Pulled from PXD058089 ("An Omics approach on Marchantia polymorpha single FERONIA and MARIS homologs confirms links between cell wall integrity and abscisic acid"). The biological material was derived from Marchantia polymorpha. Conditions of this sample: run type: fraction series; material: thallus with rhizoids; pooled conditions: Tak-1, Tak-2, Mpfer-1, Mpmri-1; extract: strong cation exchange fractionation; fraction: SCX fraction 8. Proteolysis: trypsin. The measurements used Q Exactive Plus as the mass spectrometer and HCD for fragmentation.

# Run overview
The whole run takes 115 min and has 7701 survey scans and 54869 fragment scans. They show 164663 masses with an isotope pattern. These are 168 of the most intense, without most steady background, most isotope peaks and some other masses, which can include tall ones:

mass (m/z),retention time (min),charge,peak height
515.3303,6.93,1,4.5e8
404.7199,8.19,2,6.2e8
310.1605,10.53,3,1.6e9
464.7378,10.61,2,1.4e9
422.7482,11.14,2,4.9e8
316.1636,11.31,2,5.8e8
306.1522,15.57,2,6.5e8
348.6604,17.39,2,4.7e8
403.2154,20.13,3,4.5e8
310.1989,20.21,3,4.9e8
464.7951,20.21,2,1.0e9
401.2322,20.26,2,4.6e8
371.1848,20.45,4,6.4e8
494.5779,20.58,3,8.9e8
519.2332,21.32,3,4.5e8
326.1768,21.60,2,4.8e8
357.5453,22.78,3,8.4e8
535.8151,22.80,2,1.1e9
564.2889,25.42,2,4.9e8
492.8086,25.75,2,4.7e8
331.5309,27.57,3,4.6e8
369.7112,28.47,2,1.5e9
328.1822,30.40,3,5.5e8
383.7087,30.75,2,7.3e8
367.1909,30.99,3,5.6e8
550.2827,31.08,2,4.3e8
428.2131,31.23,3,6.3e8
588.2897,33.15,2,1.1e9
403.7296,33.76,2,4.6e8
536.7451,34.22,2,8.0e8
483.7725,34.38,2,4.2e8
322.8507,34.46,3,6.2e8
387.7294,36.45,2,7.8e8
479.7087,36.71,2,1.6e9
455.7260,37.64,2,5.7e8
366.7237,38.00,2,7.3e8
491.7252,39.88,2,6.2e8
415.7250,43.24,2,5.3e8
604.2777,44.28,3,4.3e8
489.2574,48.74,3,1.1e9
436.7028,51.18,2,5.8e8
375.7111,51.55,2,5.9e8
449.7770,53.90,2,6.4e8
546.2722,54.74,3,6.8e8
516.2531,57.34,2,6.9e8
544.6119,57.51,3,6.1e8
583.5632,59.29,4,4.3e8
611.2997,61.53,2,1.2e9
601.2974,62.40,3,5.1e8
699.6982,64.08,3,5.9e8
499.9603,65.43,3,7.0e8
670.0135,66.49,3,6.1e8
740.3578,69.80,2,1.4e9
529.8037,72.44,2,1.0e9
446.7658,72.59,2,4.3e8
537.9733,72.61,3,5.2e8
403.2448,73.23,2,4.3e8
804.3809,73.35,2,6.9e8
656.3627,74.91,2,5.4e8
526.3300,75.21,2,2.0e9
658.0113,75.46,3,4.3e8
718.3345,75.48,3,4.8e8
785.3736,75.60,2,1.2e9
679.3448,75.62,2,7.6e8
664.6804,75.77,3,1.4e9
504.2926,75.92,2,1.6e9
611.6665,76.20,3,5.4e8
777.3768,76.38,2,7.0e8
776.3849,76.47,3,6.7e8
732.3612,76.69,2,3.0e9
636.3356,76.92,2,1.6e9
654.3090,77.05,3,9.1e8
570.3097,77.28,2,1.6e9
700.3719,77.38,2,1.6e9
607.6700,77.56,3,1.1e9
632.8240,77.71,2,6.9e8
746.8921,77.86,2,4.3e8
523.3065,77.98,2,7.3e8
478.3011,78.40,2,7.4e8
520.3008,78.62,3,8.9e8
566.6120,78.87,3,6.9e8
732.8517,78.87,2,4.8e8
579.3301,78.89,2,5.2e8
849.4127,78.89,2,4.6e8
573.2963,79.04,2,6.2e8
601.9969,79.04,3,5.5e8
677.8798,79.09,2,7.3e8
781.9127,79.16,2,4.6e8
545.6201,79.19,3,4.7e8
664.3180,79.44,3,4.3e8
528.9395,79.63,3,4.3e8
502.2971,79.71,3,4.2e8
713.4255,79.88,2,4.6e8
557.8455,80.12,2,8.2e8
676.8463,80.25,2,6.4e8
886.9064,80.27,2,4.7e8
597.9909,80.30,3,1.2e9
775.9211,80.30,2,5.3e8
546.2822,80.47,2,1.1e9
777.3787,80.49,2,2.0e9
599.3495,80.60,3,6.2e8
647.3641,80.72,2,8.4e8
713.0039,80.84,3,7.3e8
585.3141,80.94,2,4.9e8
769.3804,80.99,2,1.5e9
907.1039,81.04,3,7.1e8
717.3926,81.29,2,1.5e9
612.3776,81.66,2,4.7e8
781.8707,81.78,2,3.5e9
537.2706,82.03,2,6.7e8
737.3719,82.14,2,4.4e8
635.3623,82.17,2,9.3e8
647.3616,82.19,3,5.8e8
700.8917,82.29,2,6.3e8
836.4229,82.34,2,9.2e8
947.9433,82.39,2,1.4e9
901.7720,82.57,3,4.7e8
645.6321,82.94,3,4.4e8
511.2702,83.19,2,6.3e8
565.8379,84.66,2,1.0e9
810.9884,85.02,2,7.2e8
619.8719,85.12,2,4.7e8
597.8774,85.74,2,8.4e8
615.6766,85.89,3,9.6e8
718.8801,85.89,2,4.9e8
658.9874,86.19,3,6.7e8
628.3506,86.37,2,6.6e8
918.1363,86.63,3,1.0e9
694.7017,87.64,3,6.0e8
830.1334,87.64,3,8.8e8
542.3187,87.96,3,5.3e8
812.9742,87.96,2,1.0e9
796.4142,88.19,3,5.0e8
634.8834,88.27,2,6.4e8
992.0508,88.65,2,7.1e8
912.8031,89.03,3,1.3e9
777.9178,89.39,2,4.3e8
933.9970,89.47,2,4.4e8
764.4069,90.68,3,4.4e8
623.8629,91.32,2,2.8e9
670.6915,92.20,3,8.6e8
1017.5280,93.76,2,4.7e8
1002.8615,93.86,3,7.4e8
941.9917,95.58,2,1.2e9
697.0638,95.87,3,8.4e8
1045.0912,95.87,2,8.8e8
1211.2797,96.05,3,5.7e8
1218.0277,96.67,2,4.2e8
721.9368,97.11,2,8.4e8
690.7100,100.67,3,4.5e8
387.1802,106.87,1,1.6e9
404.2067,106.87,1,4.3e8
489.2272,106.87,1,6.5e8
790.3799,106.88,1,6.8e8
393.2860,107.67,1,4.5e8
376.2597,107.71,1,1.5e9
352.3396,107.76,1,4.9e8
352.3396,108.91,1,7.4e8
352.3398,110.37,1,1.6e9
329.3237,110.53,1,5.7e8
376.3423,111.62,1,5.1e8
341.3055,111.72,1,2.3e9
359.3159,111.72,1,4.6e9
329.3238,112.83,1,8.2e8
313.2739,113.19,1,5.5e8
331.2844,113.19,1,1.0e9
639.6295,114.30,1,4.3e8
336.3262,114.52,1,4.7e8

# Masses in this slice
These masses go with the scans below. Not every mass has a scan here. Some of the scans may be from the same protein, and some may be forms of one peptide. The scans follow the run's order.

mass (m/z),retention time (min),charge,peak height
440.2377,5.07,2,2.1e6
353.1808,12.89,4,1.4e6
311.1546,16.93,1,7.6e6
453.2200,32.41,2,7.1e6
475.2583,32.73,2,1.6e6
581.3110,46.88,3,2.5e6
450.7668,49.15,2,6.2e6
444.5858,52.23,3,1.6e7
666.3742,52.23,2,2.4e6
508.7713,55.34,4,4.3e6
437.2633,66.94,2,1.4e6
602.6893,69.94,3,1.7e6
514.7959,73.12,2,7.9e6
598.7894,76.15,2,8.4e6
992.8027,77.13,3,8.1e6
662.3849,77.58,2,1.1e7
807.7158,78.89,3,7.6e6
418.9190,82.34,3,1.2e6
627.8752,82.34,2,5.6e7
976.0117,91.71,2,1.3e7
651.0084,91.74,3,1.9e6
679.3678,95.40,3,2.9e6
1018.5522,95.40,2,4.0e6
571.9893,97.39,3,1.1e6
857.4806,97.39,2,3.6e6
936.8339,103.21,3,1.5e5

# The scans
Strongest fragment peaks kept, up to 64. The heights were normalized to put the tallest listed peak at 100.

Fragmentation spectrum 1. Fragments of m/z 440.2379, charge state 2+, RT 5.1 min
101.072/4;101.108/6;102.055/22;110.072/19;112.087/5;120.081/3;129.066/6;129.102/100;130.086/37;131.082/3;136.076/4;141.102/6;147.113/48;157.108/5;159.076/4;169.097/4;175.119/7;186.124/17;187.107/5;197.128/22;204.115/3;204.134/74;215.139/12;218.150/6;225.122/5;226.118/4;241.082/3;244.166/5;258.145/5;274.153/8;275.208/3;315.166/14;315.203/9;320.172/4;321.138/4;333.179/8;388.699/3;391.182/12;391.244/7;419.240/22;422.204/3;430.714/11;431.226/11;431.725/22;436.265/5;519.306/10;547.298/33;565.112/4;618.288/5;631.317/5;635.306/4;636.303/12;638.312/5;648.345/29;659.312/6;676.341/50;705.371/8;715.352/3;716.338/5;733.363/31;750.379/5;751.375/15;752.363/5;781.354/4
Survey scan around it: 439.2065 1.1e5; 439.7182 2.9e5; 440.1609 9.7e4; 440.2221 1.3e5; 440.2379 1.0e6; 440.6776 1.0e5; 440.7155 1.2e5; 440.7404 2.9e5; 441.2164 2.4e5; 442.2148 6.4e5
Peak assignments: immonium Q (101.072); immonium K (101.108); immonium E (102.055); immonium R-NH3 (112.087); y1-H2O (129.102); y1-NH3 (130.086); immonium Y (136.076); y1 (147.113); y2-H2O (186.124); y2-NH3 (187.107); y2 (204.134); b4++ (274.153); y3-H2O (315.166); b2 (320.172); y3 (333.179); a3 (391.244); b3 (419.240); precursor-NH3++ (431.725); a4 (519.306); b4 (547.298); a5 (648.345); b5-NH3 (659.312); b5 (676.341); a6 (705.371); b6-H2O (715.352); b6-NH3 (716.338); b6 (733.363)
Hits:
1. RYVQEGK - confident

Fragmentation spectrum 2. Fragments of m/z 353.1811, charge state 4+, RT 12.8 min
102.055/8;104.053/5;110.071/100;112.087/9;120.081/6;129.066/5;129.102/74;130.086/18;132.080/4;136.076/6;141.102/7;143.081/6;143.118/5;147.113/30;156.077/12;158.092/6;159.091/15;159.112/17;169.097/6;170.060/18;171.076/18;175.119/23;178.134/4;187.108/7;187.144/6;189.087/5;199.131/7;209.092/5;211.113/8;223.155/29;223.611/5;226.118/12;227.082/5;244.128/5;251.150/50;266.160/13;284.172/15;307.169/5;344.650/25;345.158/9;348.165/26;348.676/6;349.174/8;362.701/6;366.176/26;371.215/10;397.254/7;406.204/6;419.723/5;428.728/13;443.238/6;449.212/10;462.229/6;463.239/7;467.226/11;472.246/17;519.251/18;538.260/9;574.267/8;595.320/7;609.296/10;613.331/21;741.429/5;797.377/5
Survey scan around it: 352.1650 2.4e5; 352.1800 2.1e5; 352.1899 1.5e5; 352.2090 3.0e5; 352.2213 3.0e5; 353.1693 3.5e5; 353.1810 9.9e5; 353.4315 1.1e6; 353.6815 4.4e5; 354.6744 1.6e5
Peak assignments: immonium E (102.055); immonium H (110.071); y1-H2O (129.102); y1-NH3 (130.086); y1 (147.113); internal TS-H2O (171.076); internal TS (189.087); y3++ (199.131); a2 (223.155); internal DK (244.128); b2 (251.150); y2-H2O (266.160); y2 (284.172); y5++ (307.169); b3-H2O (348.165); precursor-H2O++++ (348.676); y6-NH3++ (362.701); b3 (366.176); y6++ (371.215); y3 (397.254); y7-H2O++ (419.723); y7++ (428.728); b4-H2O (449.212); y8-H2O++ (463.239); b4 (467.226); y8++ (472.246); y5-H2O (595.320); y5 (613.331); y6 (741.429); b7 (797.377)
Hits:
1. HLDTSDKSELHK - confident

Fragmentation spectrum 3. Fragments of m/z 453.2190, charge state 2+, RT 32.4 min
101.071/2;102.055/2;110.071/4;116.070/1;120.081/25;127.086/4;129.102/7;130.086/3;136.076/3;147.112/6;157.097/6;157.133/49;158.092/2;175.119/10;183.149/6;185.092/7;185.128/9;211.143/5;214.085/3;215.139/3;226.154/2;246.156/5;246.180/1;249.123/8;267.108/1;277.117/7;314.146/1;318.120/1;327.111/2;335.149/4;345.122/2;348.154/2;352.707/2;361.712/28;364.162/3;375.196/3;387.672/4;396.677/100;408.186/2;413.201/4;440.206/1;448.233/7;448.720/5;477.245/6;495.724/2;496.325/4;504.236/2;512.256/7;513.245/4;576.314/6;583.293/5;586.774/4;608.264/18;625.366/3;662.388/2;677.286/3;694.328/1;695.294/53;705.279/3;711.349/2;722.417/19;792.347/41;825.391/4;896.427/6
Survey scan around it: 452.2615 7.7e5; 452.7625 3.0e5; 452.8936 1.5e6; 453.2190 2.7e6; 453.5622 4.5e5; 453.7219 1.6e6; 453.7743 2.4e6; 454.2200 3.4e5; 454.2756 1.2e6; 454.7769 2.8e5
Peak assignments: internal PS-CO (157.097); y1-NH3 (158.092); y1 (175.119); a2 (183.149); internal PS (185.092); b2 (211.143); y2-NH3 (318.120); internal PSC[+57.0215]-H2O (327.111); y2 (335.149); internal PSC[+57.0215] (345.122); y5++ (348.154); y6-H2O++ (387.672); y6++ (396.677); y3 (448.233); y4 (608.264); y5-H2O (677.286); y5 (695.294); y6 (792.347)
Hits:
1. IPSC[+57.0215]IC[+57.0215]R - confident

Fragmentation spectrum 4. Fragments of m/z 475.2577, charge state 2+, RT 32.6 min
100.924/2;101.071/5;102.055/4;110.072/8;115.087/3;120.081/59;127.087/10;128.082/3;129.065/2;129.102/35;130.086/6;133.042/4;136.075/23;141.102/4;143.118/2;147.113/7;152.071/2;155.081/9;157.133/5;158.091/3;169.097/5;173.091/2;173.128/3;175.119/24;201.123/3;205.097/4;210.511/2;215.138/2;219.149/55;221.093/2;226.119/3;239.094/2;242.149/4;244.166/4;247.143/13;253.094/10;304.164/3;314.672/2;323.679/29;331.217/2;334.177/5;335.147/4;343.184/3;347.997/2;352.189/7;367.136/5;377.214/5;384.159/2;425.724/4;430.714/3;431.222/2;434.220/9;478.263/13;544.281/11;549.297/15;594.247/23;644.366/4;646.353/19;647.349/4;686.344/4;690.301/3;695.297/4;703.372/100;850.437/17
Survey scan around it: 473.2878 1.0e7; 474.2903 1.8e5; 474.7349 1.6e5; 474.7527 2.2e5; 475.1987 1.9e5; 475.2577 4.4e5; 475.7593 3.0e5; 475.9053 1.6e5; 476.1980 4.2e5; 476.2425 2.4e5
Peak assignments: immonium F (120.081); internal GP-CO (127.087); internal PA-CO (141.102); internal GP (155.081); y1-NH3 (158.091); internal PA (169.097); internal AT (173.091); y1 (175.119); internal FG (205.097); a2 (219.149); internal GPA (226.119); b2 (247.143); b3 (304.164); y6-H2O++ (314.672); y6++ (323.679); y7-H2O++ (343.184); y7++ (352.189); y3 (377.214); y8++ (425.724); y4 (478.263); y5 (549.297); y6 (646.353); y7-NH3 (686.344); y7 (703.372); y8 (850.437)
Hits:
1. VFGPATTTR - confident

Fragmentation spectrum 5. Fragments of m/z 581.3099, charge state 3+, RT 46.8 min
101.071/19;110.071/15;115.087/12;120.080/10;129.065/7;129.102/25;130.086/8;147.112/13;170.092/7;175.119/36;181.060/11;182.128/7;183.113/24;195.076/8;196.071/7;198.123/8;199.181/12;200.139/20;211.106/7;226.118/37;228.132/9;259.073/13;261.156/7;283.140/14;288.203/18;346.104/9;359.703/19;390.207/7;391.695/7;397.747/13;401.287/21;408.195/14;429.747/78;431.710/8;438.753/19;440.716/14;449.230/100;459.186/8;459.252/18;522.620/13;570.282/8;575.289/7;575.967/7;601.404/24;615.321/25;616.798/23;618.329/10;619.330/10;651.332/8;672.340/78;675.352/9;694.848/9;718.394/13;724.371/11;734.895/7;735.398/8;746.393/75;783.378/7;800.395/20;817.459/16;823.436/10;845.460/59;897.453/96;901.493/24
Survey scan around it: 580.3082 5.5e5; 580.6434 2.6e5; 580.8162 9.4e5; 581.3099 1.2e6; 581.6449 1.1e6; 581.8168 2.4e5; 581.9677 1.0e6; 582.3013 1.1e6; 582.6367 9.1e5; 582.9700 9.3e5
Peak assignments: immonium Q (101.071); immonium H (110.071); internal GA (129.065); y1 (175.119); internal PQ-CO (198.123); internal PQ (226.118); internal GAV (228.132); internal PQG (283.140); y4 (390.207); y8-H2O++ (391.695); b5 (408.195); y9-NH3++ (440.716); y9++ (449.230); y6 (615.321); b7 (618.329); y13++ (619.330); y7 (672.340); b8 (675.352); a9 (718.394); b9 (746.393); y8-NH3 (783.378); y8 (800.395); b10 (845.460); y9 (897.453)
Hits:
1. GGVHGPIGAVPQGPQAGSR - confident

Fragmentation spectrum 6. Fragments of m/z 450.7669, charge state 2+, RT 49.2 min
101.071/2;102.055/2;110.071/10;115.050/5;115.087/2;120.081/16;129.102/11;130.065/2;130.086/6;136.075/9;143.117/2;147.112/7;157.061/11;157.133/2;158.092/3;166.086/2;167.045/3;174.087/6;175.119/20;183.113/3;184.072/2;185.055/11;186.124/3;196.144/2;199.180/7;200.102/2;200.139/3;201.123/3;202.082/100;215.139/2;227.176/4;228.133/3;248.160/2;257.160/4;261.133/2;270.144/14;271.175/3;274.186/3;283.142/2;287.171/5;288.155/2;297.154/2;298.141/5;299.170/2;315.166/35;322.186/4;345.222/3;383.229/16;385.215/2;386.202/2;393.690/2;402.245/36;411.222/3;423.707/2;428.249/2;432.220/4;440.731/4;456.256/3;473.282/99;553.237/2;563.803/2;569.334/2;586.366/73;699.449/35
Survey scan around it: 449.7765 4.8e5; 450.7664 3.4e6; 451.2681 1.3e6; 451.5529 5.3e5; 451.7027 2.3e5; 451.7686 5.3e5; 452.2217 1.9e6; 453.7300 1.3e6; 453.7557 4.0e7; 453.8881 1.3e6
Peak assignments: y1-NH3 (158.092); a2 (174.087); y1 (175.119); b2-H2O (184.072); b2-NH3 (185.055); internal LL-CO (199.180); internal AGA (200.102); internal NL-CO (200.139); b2 (202.082); internal LL (227.176); internal NL (228.133); y2-NH3 (257.160); y2 (274.186); a3 (287.171); b3-H2O (297.154); b3-NH3 (298.141); internal AGAV (299.170); b3 (315.166); y3 (345.222); y4-NH3 (385.215); y4 (402.245); b4-NH3 (411.222); b4 (428.249); y5-NH3 (456.256); y5 (473.282); y6-NH3 (569.334); y6 (586.366); y7 (699.449)
Hits:
1. SNLLAGAVR - confident

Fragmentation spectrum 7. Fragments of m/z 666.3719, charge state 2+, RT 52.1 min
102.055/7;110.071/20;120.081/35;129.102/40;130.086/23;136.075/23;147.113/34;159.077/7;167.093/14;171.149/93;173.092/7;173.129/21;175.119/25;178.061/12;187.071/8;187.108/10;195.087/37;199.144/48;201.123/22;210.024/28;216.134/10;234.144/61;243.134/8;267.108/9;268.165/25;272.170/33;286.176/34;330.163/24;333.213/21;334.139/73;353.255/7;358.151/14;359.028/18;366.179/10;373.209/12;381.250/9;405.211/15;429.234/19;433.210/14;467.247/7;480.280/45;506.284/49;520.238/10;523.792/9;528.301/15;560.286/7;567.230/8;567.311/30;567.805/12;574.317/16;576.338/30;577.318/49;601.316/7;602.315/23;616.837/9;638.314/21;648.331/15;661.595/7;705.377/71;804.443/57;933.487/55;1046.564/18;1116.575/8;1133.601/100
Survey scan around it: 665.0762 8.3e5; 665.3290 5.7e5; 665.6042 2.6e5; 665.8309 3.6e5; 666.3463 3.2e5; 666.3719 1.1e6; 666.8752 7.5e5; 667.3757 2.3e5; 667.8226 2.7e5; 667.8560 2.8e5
Peak assignments: immonium E (102.055); immonium H (110.071); a2 (171.149); internal SL-CO (173.129); y1 (175.119); internal VS (187.108); b2 (199.144); internal SL (201.123); internal LE (243.134); b3-H2O (268.165); y2 (272.170); b3 (286.176); internal SLE (330.163); b4-H2O (381.250); internal VSLE (429.234); y8++ (467.247); y4 (506.284); y9++ (523.792); b5 (528.301); y5-NH3 (560.286); y10++ (567.311); y5 (577.318); y11++ (616.837); y6 (705.377); y7 (804.443); y8 (933.487); y9 (1046.564); y10-NH3 (1116.575); y10 (1133.601)
Hits:
1. VVSLEVQAPHPR - probable

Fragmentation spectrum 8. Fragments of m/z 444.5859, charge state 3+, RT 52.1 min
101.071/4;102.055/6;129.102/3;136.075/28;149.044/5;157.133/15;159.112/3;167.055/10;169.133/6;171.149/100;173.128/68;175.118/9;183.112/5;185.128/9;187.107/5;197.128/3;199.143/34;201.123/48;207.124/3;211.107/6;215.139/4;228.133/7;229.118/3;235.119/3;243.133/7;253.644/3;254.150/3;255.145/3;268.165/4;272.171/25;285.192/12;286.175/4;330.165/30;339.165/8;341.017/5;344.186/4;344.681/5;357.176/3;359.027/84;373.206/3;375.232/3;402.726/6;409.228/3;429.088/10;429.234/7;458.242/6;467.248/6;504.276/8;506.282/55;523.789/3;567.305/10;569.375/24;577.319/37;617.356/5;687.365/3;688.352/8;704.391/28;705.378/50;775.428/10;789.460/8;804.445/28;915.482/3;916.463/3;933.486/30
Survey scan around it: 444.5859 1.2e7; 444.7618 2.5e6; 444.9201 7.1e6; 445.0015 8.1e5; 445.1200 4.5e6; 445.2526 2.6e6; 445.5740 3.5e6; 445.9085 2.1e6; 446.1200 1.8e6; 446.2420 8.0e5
Same neutral mass as scan 7, in a different charge state and at about the same time. The peaks in common include scan 7's y4, y5, y6, y7, y8, y8++, y9++ and y10++.
Peak assignments: immonium Q (101.071); immonium E (102.055); internal VS-CO (159.112); a2 (171.149); internal SL-CO (173.128); y1 (175.118); internal SL-H2O (183.112); internal VS (187.107); b2 (199.143); internal SL (201.123); internal PH-CO (207.124); internal EV-H2O (211.107); internal LE-CO (215.139); internal VQ (228.133); internal EV (229.118); internal PH (235.119); internal LE (243.133); y4++ (253.644); y2-NH3 (255.145); b3-H2O (268.165); y2 (272.171); b3 (286.175); internal SLE (330.165); internal EVQ-H2O (339.165); y6-NH3++ (344.681); internal EVQ (357.176); y7++ (402.726); y3 (409.228); internal VSLE (429.234); y8-H2O++ (458.242); y8++ (467.248); y4 (506.282); y9++ (523.789); y10++ (567.305); y5 (577.319); y6-NH3 (688.352); y6 (705.378); y7 (804.445); y8-H2O (915.482); y8-NH3 (916.463); y8 (933.486)
Hits:
1. VVSLEVQAPHPR - confident

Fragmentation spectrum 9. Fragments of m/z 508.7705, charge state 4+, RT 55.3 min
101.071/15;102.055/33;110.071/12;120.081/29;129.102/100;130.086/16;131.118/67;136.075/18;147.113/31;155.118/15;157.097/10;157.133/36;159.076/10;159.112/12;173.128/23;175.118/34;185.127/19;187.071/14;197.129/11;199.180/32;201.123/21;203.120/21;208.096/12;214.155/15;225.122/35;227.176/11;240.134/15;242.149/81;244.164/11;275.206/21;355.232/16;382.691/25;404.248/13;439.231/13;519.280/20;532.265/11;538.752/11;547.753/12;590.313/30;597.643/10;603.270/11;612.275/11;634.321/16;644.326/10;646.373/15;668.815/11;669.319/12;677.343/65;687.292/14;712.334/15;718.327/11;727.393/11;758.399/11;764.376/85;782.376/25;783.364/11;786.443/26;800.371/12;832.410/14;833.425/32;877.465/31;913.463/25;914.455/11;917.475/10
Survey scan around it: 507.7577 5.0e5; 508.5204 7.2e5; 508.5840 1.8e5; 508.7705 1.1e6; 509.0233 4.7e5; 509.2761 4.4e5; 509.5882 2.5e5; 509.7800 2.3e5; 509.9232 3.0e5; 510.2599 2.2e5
Peak assignments: immonium Q (101.071); immonium E (102.055); y1-H2O (129.102); y1-NH3 (130.086); y1 (147.113); a2 (214.155); b2-NH3 (225.122); b2 (242.149); y2 (275.206); b3 (355.232); y7++ (382.691); y3 (404.248); y8++ (439.231); y4 (519.280); y10++ (532.265); y5 (590.313); y6 (677.343); y13++ (718.327); y7 (764.376); y14++ (782.376); y8 (877.465)
Hits:
1. LQLLKDEQGELSSADEKK selected as M+1 - confident

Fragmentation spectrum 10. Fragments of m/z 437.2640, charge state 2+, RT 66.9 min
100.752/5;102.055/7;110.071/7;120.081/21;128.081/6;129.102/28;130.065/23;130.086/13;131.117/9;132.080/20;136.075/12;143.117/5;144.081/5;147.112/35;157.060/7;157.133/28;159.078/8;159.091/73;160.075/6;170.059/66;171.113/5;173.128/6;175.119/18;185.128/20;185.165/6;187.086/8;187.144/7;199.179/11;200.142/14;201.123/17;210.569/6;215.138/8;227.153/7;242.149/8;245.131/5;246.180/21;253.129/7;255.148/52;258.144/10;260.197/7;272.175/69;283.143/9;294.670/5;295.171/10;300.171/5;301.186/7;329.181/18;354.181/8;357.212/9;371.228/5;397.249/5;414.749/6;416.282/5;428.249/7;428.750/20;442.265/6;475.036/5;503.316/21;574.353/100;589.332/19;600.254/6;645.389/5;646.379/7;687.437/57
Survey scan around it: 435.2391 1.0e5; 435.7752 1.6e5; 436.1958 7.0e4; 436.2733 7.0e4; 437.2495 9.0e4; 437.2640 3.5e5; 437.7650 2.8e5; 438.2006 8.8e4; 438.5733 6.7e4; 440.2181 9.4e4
Peak assignments: y1-H2O (129.102); y1-NH3 (130.086); internal GL-CO (143.117); y1 (147.112); internal LA-CO (157.133); immonium W (159.091); internal GL (171.113); internal LA (185.128); y2 (246.180); internal SGL (258.144); a2 (272.175); b2 (300.171); internal LASG (329.181); internal SGLV (357.212); y4 (416.282); precursor-NH3++ (428.750); y5 (503.316); y6 (574.353); y7 (687.437)
Hits:
1. WLASGLVK - confident

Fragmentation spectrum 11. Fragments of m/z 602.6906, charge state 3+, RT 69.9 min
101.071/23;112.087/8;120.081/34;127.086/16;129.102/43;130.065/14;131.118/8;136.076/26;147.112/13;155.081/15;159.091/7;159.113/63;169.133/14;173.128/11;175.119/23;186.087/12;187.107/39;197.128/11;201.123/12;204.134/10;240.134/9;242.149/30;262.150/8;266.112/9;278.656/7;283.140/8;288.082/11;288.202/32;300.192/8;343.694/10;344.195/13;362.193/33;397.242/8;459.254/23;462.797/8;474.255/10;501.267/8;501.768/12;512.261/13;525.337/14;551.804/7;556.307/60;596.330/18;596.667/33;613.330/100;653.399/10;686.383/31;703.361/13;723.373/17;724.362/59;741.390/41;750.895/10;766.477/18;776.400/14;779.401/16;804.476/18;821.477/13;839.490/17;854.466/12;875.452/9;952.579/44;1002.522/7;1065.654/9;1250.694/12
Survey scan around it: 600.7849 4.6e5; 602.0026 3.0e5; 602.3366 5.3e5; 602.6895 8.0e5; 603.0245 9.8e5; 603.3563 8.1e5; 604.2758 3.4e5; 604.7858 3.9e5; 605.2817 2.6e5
Peak assignments: immonium Q (101.071); internal GP-CO (127.086); y1-H2O (129.102); y1 (147.112); internal GP (155.081); a2 (159.113); internal PV-CO (169.133); internal SL-CO (173.128); internal QG (186.087); b2 (187.107); internal PV (197.128); internal SL (201.123); y2 (204.134); internal LQ (242.149); y6++ (278.656); internal QGP (283.140); b3 (300.192); y4-H2O (344.195); y8-H2O++ (362.193); internal PVSL (397.242); y5 (459.254); y6 (556.307); y7 (613.330); b6 (653.399); y8-H2O (723.373); y8-NH3 (724.362); y8 (741.390); b8-H2O (821.477); b8 (839.490); y9 (854.466); b9 (952.579); b10 (1065.654); y13 (1250.694)
Hits:
1. SVLQKPVSLIQGPPGTGK - confident

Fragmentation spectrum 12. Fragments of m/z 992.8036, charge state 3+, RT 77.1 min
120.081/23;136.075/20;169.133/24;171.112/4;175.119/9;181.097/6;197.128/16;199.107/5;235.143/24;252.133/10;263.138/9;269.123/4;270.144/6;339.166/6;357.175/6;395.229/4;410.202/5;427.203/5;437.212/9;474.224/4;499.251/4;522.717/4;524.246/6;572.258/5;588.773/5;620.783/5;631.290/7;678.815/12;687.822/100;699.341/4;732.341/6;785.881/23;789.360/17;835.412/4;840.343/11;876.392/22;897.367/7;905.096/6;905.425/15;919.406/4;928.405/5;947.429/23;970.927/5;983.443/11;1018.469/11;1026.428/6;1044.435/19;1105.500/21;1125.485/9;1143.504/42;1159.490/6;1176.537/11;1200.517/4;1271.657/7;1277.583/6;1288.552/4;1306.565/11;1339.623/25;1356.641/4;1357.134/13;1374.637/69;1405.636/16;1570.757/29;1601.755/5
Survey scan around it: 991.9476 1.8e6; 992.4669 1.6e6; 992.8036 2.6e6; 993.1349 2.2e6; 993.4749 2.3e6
Peak assignments: immonium F (120.081); immonium Y (136.075); internal VP-CO (169.133); internal PT-CO (171.112); y1 (175.119); internal PT-H2O (181.097); internal VP (197.128); internal PT (199.107); a2 (235.143); internal PTA-H2O (252.133); b2 (263.138); internal PGGG (269.123); internal PTA (270.144); internal PTAS (357.175); internal PVPT (395.229); y3 (427.203); internal PGGGPA (437.212); y9++ (474.224); internal PTASAA (499.251); y12++ (588.773); y5 (631.290); y14-H2O++ (678.815); y14++ (687.822); b8 (699.341); y6 (732.341); y16++ (785.881); y7 (789.360); y17++ (835.412); y8 (876.392); y9 (947.429); y10 (1018.469); y11 (1105.500); b14 (1159.490); y12 (1176.537); y13 (1277.583); b15-H2O (1288.552); b15 (1306.565); y30++ (1357.134); y14 (1374.637); b16 (1405.636); y16 (1570.757); b18 (1601.755)
Hits:
1. VYPGGGPASGSGDGFVPVPTASAASGTGFHDR selected as M+1 - confident

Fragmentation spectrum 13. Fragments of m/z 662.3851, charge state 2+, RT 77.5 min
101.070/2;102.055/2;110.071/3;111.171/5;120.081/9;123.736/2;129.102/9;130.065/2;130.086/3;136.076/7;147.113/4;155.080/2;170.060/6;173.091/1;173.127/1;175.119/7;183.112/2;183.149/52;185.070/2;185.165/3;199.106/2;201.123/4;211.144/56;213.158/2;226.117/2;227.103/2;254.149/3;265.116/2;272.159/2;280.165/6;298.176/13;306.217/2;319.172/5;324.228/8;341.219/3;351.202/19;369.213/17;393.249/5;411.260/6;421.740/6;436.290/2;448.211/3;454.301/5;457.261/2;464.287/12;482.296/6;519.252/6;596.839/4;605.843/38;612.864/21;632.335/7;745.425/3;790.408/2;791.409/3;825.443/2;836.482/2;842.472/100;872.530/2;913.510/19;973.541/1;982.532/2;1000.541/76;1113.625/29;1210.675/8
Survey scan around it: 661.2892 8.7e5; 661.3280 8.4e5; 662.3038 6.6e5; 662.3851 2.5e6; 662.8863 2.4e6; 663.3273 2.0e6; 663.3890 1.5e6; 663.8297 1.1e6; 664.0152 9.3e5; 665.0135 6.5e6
Peak assignments: immonium E (102.055); internal IS-CO (173.127); y1 (175.119); internal IS-H2O (183.112); a2 (183.149); internal IS (201.123); b2 (211.144); internal ISA-H2O (254.149); internal ISA (272.159); internal PIS-H2O (280.165); internal PIS (298.176); b3-H2O (306.217); y3 (319.172); b3 (324.228); internal PISA (369.213); b4-H2O (393.249); b4 (411.260); y8++ (421.740); y4 (448.211); a5 (454.301); y9++ (457.261); b5-H2O (464.287); b5 (482.296); y5 (519.252); y12-H2O++ (596.839); y12++ (605.843); y6 (632.335); y7 (745.425); y8-NH3 (825.443); y8 (842.472); y9 (913.510); y10-H2O (982.532); y10 (1000.541); y11 (1113.625); y12 (1210.675)
Hits:
1. IPISAPILAESGR - confident

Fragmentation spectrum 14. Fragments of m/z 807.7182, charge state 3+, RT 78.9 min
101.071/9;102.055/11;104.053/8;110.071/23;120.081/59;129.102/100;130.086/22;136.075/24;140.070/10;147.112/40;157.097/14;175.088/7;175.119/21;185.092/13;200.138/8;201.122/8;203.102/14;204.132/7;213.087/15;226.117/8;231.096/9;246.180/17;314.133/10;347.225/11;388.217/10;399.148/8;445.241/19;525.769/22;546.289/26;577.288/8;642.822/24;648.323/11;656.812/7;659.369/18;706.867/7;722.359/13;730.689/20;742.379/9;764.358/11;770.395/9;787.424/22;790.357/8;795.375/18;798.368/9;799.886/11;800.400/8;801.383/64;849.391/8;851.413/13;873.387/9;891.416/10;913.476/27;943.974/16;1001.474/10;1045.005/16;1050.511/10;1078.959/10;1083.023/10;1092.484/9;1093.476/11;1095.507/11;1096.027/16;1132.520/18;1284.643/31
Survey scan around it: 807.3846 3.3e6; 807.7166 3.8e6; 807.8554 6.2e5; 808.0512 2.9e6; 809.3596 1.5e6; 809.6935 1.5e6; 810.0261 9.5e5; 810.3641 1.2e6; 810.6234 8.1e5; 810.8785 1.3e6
Peak assignments: immonium Q (101.071); a1 (102.055); immonium H (110.071); immonium F (120.081); y1-H2O (129.102); y1-NH3 (130.086); immonium Y (136.075); y1 (147.112); internal TV (201.122); a2 (203.102); b2-H2O (213.087); b2 (231.096); y2 (246.180); b3-H2O (314.133); y3 (347.225); y9++ (525.769); y11++ (656.812); y19+++ (730.689); precursor-H2O+++ (801.383); y14++ (851.413); b16-H2O++ (873.387); y8 (913.476); y16++ (943.974); y17++ (1001.474); y18++ (1045.005); y9 (1050.511); b19-H2O++ (1078.959); y19++ (1095.507)
Hits:
1. ETTSDGKELFFDHGAQYFTVK selected as M+1 - confident

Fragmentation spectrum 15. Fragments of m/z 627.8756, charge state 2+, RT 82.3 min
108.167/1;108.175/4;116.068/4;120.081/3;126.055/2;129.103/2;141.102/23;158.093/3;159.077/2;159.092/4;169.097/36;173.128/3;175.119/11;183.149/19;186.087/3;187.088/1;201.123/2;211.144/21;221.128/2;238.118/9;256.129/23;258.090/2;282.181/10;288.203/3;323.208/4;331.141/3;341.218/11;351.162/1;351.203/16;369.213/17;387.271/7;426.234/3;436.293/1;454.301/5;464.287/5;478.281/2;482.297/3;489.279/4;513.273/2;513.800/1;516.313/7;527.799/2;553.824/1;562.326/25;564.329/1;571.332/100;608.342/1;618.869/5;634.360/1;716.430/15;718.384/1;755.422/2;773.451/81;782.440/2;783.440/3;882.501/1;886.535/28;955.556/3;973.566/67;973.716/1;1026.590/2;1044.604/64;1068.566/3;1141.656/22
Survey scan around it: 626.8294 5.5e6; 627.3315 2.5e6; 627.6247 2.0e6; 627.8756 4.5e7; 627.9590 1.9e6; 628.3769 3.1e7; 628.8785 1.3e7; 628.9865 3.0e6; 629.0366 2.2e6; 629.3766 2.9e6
Peak assignments: internal PA-CO (141.102); y1-NH3 (158.093); internal AS (159.077); internal PA (169.097); internal SL-CO (173.128); y1 (175.119); a2 (183.149); internal SL (201.123); b2 (211.144); internal PAS-H2O (238.118); internal PAS (256.129); b3 (282.181); y2 (288.203); a4 (341.218); b4-H2O (351.203); b4 (369.213); y3 (387.271); internal PASLG (426.234); a5 (454.301); b5-H2O (464.287); y9-H2O++ (478.281); b5 (482.297); y10-H2O++ (513.800); y4 (516.313); y11-H2O++ (562.326); y11++ (571.332); b7-H2O (608.342); precursor-H2O++ (618.869); y6 (716.430); y7 (773.451); y8 (886.535); y9-H2O (955.556); y9 (973.566); y10-H2O (1026.590); y10 (1044.604); y11 (1141.656)
Hits:
1. IPASLGSLEVLR - confident

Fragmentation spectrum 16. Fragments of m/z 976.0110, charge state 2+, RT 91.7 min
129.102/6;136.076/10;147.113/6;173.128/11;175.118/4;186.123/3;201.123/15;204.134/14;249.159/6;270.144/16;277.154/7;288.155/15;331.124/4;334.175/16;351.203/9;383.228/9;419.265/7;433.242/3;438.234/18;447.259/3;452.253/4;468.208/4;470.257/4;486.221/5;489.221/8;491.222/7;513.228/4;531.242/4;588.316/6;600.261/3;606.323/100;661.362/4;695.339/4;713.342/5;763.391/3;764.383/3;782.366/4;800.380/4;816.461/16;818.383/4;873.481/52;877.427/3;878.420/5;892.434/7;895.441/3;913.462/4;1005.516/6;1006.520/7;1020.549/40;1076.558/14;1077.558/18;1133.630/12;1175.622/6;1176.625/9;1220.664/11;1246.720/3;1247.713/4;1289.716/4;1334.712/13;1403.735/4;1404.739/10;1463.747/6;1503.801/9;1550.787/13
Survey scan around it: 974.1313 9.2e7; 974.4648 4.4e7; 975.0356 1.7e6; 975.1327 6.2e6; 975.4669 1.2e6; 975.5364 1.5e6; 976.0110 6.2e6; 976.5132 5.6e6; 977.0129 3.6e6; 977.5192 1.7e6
Peak assignments: y1-H2O (129.102); y1 (147.113); a2 (173.128); y2-H2O (186.123); b2 (201.123); y2 (204.134); b3-H2O (270.144); b3 (288.155); internal SEN (331.124); y3-NH3 (334.175); y3 (351.203); b4-H2O (383.228); y4 (438.234); b5-H2O (470.257); y6-H2O (588.316); y6 (606.323); b7-H2O (713.342); b8-H2O (800.380); y8 (816.461); b8 (818.383); y9 (873.481); b9-H2O (913.462); y10 (1020.549); y11 (1133.630); y12 (1220.664); y13 (1334.712); y14 (1463.747); y15 (1550.787)
Hits:
1. SLSLSENSLFGPIPASFGK - confident

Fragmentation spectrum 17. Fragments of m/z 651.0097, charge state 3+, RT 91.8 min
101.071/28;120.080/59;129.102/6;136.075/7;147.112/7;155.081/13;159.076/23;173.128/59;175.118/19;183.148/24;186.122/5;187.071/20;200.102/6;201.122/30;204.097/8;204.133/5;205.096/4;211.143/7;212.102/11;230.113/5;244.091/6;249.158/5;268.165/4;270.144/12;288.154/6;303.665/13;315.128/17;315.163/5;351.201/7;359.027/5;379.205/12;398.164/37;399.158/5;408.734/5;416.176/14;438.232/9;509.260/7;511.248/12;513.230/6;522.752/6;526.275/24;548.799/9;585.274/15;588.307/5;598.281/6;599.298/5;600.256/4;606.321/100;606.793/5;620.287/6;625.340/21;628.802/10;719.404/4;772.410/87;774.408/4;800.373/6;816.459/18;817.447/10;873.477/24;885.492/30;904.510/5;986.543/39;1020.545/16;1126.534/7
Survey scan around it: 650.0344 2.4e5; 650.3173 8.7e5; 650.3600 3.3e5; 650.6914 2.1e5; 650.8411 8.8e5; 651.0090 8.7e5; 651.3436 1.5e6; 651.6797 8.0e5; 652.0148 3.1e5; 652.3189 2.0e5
Same neutral mass as scan 16, in a different charge state and at about the same time. Recurring here: that scan's y1, y2, y3, y4, y6, y8, y9 and y10.
Peak assignments: immonium F (120.080); y1-H2O (129.102); y1 (147.112); a2 (173.128); y2-H2O (186.122); b2 (201.122); y2 (204.133); internal GPI (268.165); b3-H2O (270.144); b3 (288.154); y6++ (303.665); internal NSL (315.163); y3 (351.201); y8++ (408.734); y4 (438.232); y6-H2O (588.307); b6-H2O (599.298); y6 (606.321); y7 (719.404); b8-H2O (800.373); y8 (816.459); y9 (873.477); y10 (1020.545)
Hits:
1. SLSLSENSLFGPIPASFGK - confident
Likely also present: DAQTIFVFGFR, 2+, precursor 650.84. Ions: y1 (175.118); b2 (187.071); b3 (315.128); y3 (379.205); b4 (416.176); y4 (526.275); y5 (625.340); y6 (772.410); y7 (885.492); y8 (986.543)

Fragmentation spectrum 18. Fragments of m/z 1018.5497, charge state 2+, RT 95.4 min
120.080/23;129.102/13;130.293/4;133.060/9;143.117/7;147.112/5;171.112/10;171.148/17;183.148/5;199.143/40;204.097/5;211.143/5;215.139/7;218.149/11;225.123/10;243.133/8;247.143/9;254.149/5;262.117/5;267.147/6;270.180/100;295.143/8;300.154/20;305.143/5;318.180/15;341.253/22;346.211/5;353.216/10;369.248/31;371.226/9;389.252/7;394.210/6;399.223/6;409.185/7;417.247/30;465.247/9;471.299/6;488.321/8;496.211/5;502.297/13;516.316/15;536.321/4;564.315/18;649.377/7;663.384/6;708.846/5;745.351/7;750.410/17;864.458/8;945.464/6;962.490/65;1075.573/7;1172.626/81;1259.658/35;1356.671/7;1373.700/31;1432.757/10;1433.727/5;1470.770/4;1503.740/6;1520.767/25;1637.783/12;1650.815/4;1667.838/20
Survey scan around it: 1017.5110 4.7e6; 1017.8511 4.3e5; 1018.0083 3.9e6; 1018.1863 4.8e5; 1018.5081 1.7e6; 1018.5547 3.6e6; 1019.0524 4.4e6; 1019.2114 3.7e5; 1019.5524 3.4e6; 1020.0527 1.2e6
Peak assignments: immonium F (120.080); y1-H2O (129.102); internal VA-CO (143.117); y1 (147.112); internal VA (171.112); a2 (171.148); internal PL-CO (183.148); b2 (199.143); internal PL (211.143); y2 (218.149); internal VF (247.143); internal FN (262.117); internal FF-CO (267.147); b3 (270.180); internal FF (295.143); internal AVF (318.180); a4 (341.253); b4 (369.248); internal VFF (394.210); internal FFN (409.185); internal VAVF (417.247); internal AVFF (465.247); a5 (488.321); y5 (502.297); b5 (516.316); b6 (663.384); y7 (750.410); b8 (864.458); y9-NH3 (945.464); y9 (962.490); y10 (1075.573); y11 (1172.626); y12 (1259.658); y13-NH3 (1356.671); y13 (1373.700); y14-NH3 (1503.740); y14 (1520.767); y15-NH3 (1650.815); y15 (1667.838)
Hits:
1. VVAVFFNSPLPDTFGNLAK - confident

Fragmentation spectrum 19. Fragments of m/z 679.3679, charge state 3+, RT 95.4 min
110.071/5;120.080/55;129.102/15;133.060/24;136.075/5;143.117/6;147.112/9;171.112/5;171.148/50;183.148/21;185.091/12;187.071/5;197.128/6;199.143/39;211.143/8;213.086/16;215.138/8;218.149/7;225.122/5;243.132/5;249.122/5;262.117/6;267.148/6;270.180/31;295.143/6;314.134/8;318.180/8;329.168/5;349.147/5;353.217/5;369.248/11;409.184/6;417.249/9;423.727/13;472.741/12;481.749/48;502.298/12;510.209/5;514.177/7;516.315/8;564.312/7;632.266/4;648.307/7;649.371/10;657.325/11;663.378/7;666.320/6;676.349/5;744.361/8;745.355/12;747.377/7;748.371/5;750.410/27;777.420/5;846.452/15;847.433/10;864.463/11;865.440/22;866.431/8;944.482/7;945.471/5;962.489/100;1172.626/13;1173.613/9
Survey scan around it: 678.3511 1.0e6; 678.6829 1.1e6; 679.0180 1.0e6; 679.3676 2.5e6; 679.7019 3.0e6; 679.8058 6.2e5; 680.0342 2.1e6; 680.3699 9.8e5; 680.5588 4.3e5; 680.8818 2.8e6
Same neutral mass as scan 18, in a different charge state and at about the same time. The peaks in common include scan 18's b6, b8, y1, y2, y5, y7, y9 and y11.
Peak assignments: immonium F (120.080); y1-H2O (129.102); internal VA-CO (143.117); y1 (147.112); internal VA (171.112); a2 (171.148); internal PL-CO (183.148); internal SP (185.091); b2 (199.143); internal PL (211.143); internal PD (213.086); y2 (218.149); internal TF (249.122); internal FN (262.117); internal FF-CO (267.148); b3 (270.180); internal FF (295.143); internal PDT (314.134); internal AVF (318.180); internal FNS (349.147); b4 (369.248); internal FFN (409.184); internal VAVF (417.249); y9-H2O++ (472.741); y9++ (481.749); y5 (502.298); b5 (516.315); internal PDTFGN (632.266); b6 (663.378); y7 (750.410); b7 (777.420); b8-H2O (846.452); b8-NH3 (847.433); b8 (864.463); y8 (865.440); b9-NH3 (944.482); y9-NH3 (945.471); y9 (962.489); y11 (1172.626)
Hits:
1. VVAVFFNSPLPDTFGNLAK - confident

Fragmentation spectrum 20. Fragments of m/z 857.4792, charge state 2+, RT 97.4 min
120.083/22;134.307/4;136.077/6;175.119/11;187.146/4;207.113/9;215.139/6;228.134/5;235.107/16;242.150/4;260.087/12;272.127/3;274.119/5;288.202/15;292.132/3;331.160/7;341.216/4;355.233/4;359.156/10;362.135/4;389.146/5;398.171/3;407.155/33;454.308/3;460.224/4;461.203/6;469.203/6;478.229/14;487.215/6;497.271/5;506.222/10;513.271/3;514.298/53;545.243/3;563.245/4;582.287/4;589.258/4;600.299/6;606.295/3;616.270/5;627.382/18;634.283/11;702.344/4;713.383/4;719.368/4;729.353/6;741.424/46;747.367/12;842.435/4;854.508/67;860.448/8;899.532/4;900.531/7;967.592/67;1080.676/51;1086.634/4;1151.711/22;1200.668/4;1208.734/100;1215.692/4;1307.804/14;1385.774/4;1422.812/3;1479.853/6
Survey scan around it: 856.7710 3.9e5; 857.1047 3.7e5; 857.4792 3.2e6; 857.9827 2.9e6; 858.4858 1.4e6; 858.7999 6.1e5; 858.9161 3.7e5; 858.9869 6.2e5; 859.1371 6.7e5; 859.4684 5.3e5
Peak assignments: immonium F (120.083); y1 (175.119); a2 (207.113); internal LN (228.134); b2 (235.107); internal GAL (242.150); internal SGD (260.087); b3-H2O (274.119); y2 (288.202); b3 (292.132); internal LLN (341.216); internal GALL (355.233); internal SGDV (359.156); b4-H2O (389.146); b4 (407.155); a5 (478.229); y4-NH3 (497.271); b5 (506.222); y4 (514.298); b6 (563.245); b7-H2O (616.270); y5 (627.382); b7 (634.283); a8 (719.368); b8-H2O (729.353); y6 (741.424); b8 (747.367); b9-H2O (842.435); y7 (854.508); b9 (860.448); y8 (967.592); y9 (1080.676); y10 (1151.711); b12 (1200.668); y11 (1208.734); y12 (1307.804); y14 (1479.853)
Hits:
1. FSGDVGALLLNLPELR - confident

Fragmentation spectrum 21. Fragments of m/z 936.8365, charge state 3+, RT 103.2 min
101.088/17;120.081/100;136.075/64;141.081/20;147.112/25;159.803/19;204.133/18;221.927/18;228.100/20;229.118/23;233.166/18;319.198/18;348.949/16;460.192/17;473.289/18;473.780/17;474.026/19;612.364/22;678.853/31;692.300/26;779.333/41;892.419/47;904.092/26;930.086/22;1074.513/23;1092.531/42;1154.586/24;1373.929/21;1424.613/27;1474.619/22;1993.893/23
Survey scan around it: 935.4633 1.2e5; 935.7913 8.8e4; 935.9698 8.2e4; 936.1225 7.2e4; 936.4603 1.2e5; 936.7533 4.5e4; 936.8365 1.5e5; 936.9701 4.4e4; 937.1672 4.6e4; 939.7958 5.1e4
Peak assignments: immonium F (120.081); y1 (147.112); y3 (319.198); b7 (612.364); y6 (692.300); y7 (779.333); y8 (892.419); y10-H2O (1074.513); y10 (1092.531)
Hits:
1. ILTGAGVSAGIDMGLFLVSLLSDEETAK selected as M+1 - probable

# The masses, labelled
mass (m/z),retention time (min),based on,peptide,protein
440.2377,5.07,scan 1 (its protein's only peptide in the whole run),RYVQEGK,DJ-1/PfpI domain-containing protein (A0A176VN50) (rests on one peptide)
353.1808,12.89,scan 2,HLDTSDKSELHK,Helicase ATP-binding domain-containing protein (A0AAF6AK87)
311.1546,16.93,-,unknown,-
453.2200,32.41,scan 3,IPSC[+57.0215]IC[+57.0215]R,Leucine-rich repeat-containing N-terminal plant-type domain-containing protein (A0A176W3A1)
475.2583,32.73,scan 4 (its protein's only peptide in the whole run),VFGPATTTR,Kinesin motor domain-containing protein (A0A176WFF7) (rests on one peptide)
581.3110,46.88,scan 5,GGVHGPIGAVPQGPQAGSR,Helicase ATP-binding domain-containing protein (A0AAF6AK87)
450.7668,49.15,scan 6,SNLLAGAVR,Amine oxidase domain-containing protein (A0AAF6AQ84)
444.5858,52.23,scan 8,VVSLEVQAPHPR,Leucine-rich repeat-containing N-terminal plant-type domain-containing protein (A0A176W3A1)
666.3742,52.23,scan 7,VVSLEVQAPHPR,Leucine-rich repeat-containing N-terminal plant-type domain-containing protein (A0A176W3A1)
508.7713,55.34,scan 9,LQLLKDEQGELSSADEKK selected as M+1,Helicase ATP-binding domain-containing protein (A0AAF6AK87)
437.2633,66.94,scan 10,WLASGLVK,Amine oxidase domain-containing protein (A0AAF6AQ84)
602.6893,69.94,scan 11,SVLQKPVSLIQGPPGTGK,Helicase ATP-binding domain-containing protein (A0AAF6AK87)
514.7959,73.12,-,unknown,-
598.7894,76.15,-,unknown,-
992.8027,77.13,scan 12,VYPGGGPASGSGDGFVPVPTASAASGTGFHDR selected as M+1,Helicase ATP-binding domain-containing protein (A0AAF6AK87)
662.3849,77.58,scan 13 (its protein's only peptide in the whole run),IPISAPILAESGR,C2HC zinc finger plants domain-containing protein (A0A176WAE7) (rests on one peptide)
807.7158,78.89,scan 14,ETTSDGKELFFDHGAQYFTVK selected as M+1,Amine oxidase domain-containing protein (A0AAF6AQ84)
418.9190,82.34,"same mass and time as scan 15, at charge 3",IPASLGSLEVLR,Leucine-rich repeat-containing N-terminal plant-type domain-containing protein (A0A176W3A1)
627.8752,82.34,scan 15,IPASLGSLEVLR,Leucine-rich repeat-containing N-terminal plant-type domain-containing protein (A0A176W3A1)
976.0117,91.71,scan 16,SLSLSENSLFGPIPASFGK,Leucine-rich repeat-containing N-terminal plant-type domain-containing protein (A0A176W3A1)
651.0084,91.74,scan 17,SLSLSENSLFGPIPASFGK,Leucine-rich repeat-containing N-terminal plant-type domain-containing protein (A0A176W3A1)
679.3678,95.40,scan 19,VVAVFFNSPLPDTFGNLAK,Leucine-rich repeat-containing N-terminal plant-type domain-containing protein (A0A176W3A1)
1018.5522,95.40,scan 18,VVAVFFNSPLPDTFGNLAK,Leucine-rich repeat-containing N-terminal plant-type domain-containing protein (A0A176W3A1)
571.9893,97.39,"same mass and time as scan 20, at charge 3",FSGDVGALLLNLPELR,Leucine-rich repeat-containing N-terminal plant-type domain-containing protein (A0A176W3A1)
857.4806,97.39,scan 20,FSGDVGALLLNLPELR,Leucine-rich repeat-containing N-terminal plant-type domain-containing protein (A0A176W3A1)
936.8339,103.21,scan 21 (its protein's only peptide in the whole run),ILTGAGVSAGIDMGLFLVSLLSDEETAK selected as M+1,DJ-1/PfpI domain-containing protein (A0A176VN50) (rests on one peptide)

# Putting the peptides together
- Scans 1 and 21: 2 peptides of DJ-1/PfpI domain-containing protein (AXG93_1275s1420, A0A176VN50). These scans cover residues 145-179 of its 226 residues.
- Scans 2, 5, 9, 11 and 12: 5 peptides of Helicase ATP-binding domain-containing protein (Mp_1g01200, A0AAF6AK87). These scans cover residues 485-502, 571-600, 931-962 and 1024-1042 of its 1266 residues.
- Scans 3, 7, 8, 15, 16, 17, 18, 19 and 20: 6 peptides of Leucine-rich repeat-containing N-terminal plant-type domain-containing protein (AXG93_3857s1170, A0A176W3A1). These scans cover residues 142-153, 183-201, 271-277, 344-374 and 534-549 of its 672 residues.
- Scans 6, 10 and 14: 3 peptides of Amine oxidase domain-containing protein (Mp_1g14760, A0AAF6AQ84). These scans cover residues 107-127, 138-145 and 296-304 of its 435 residues.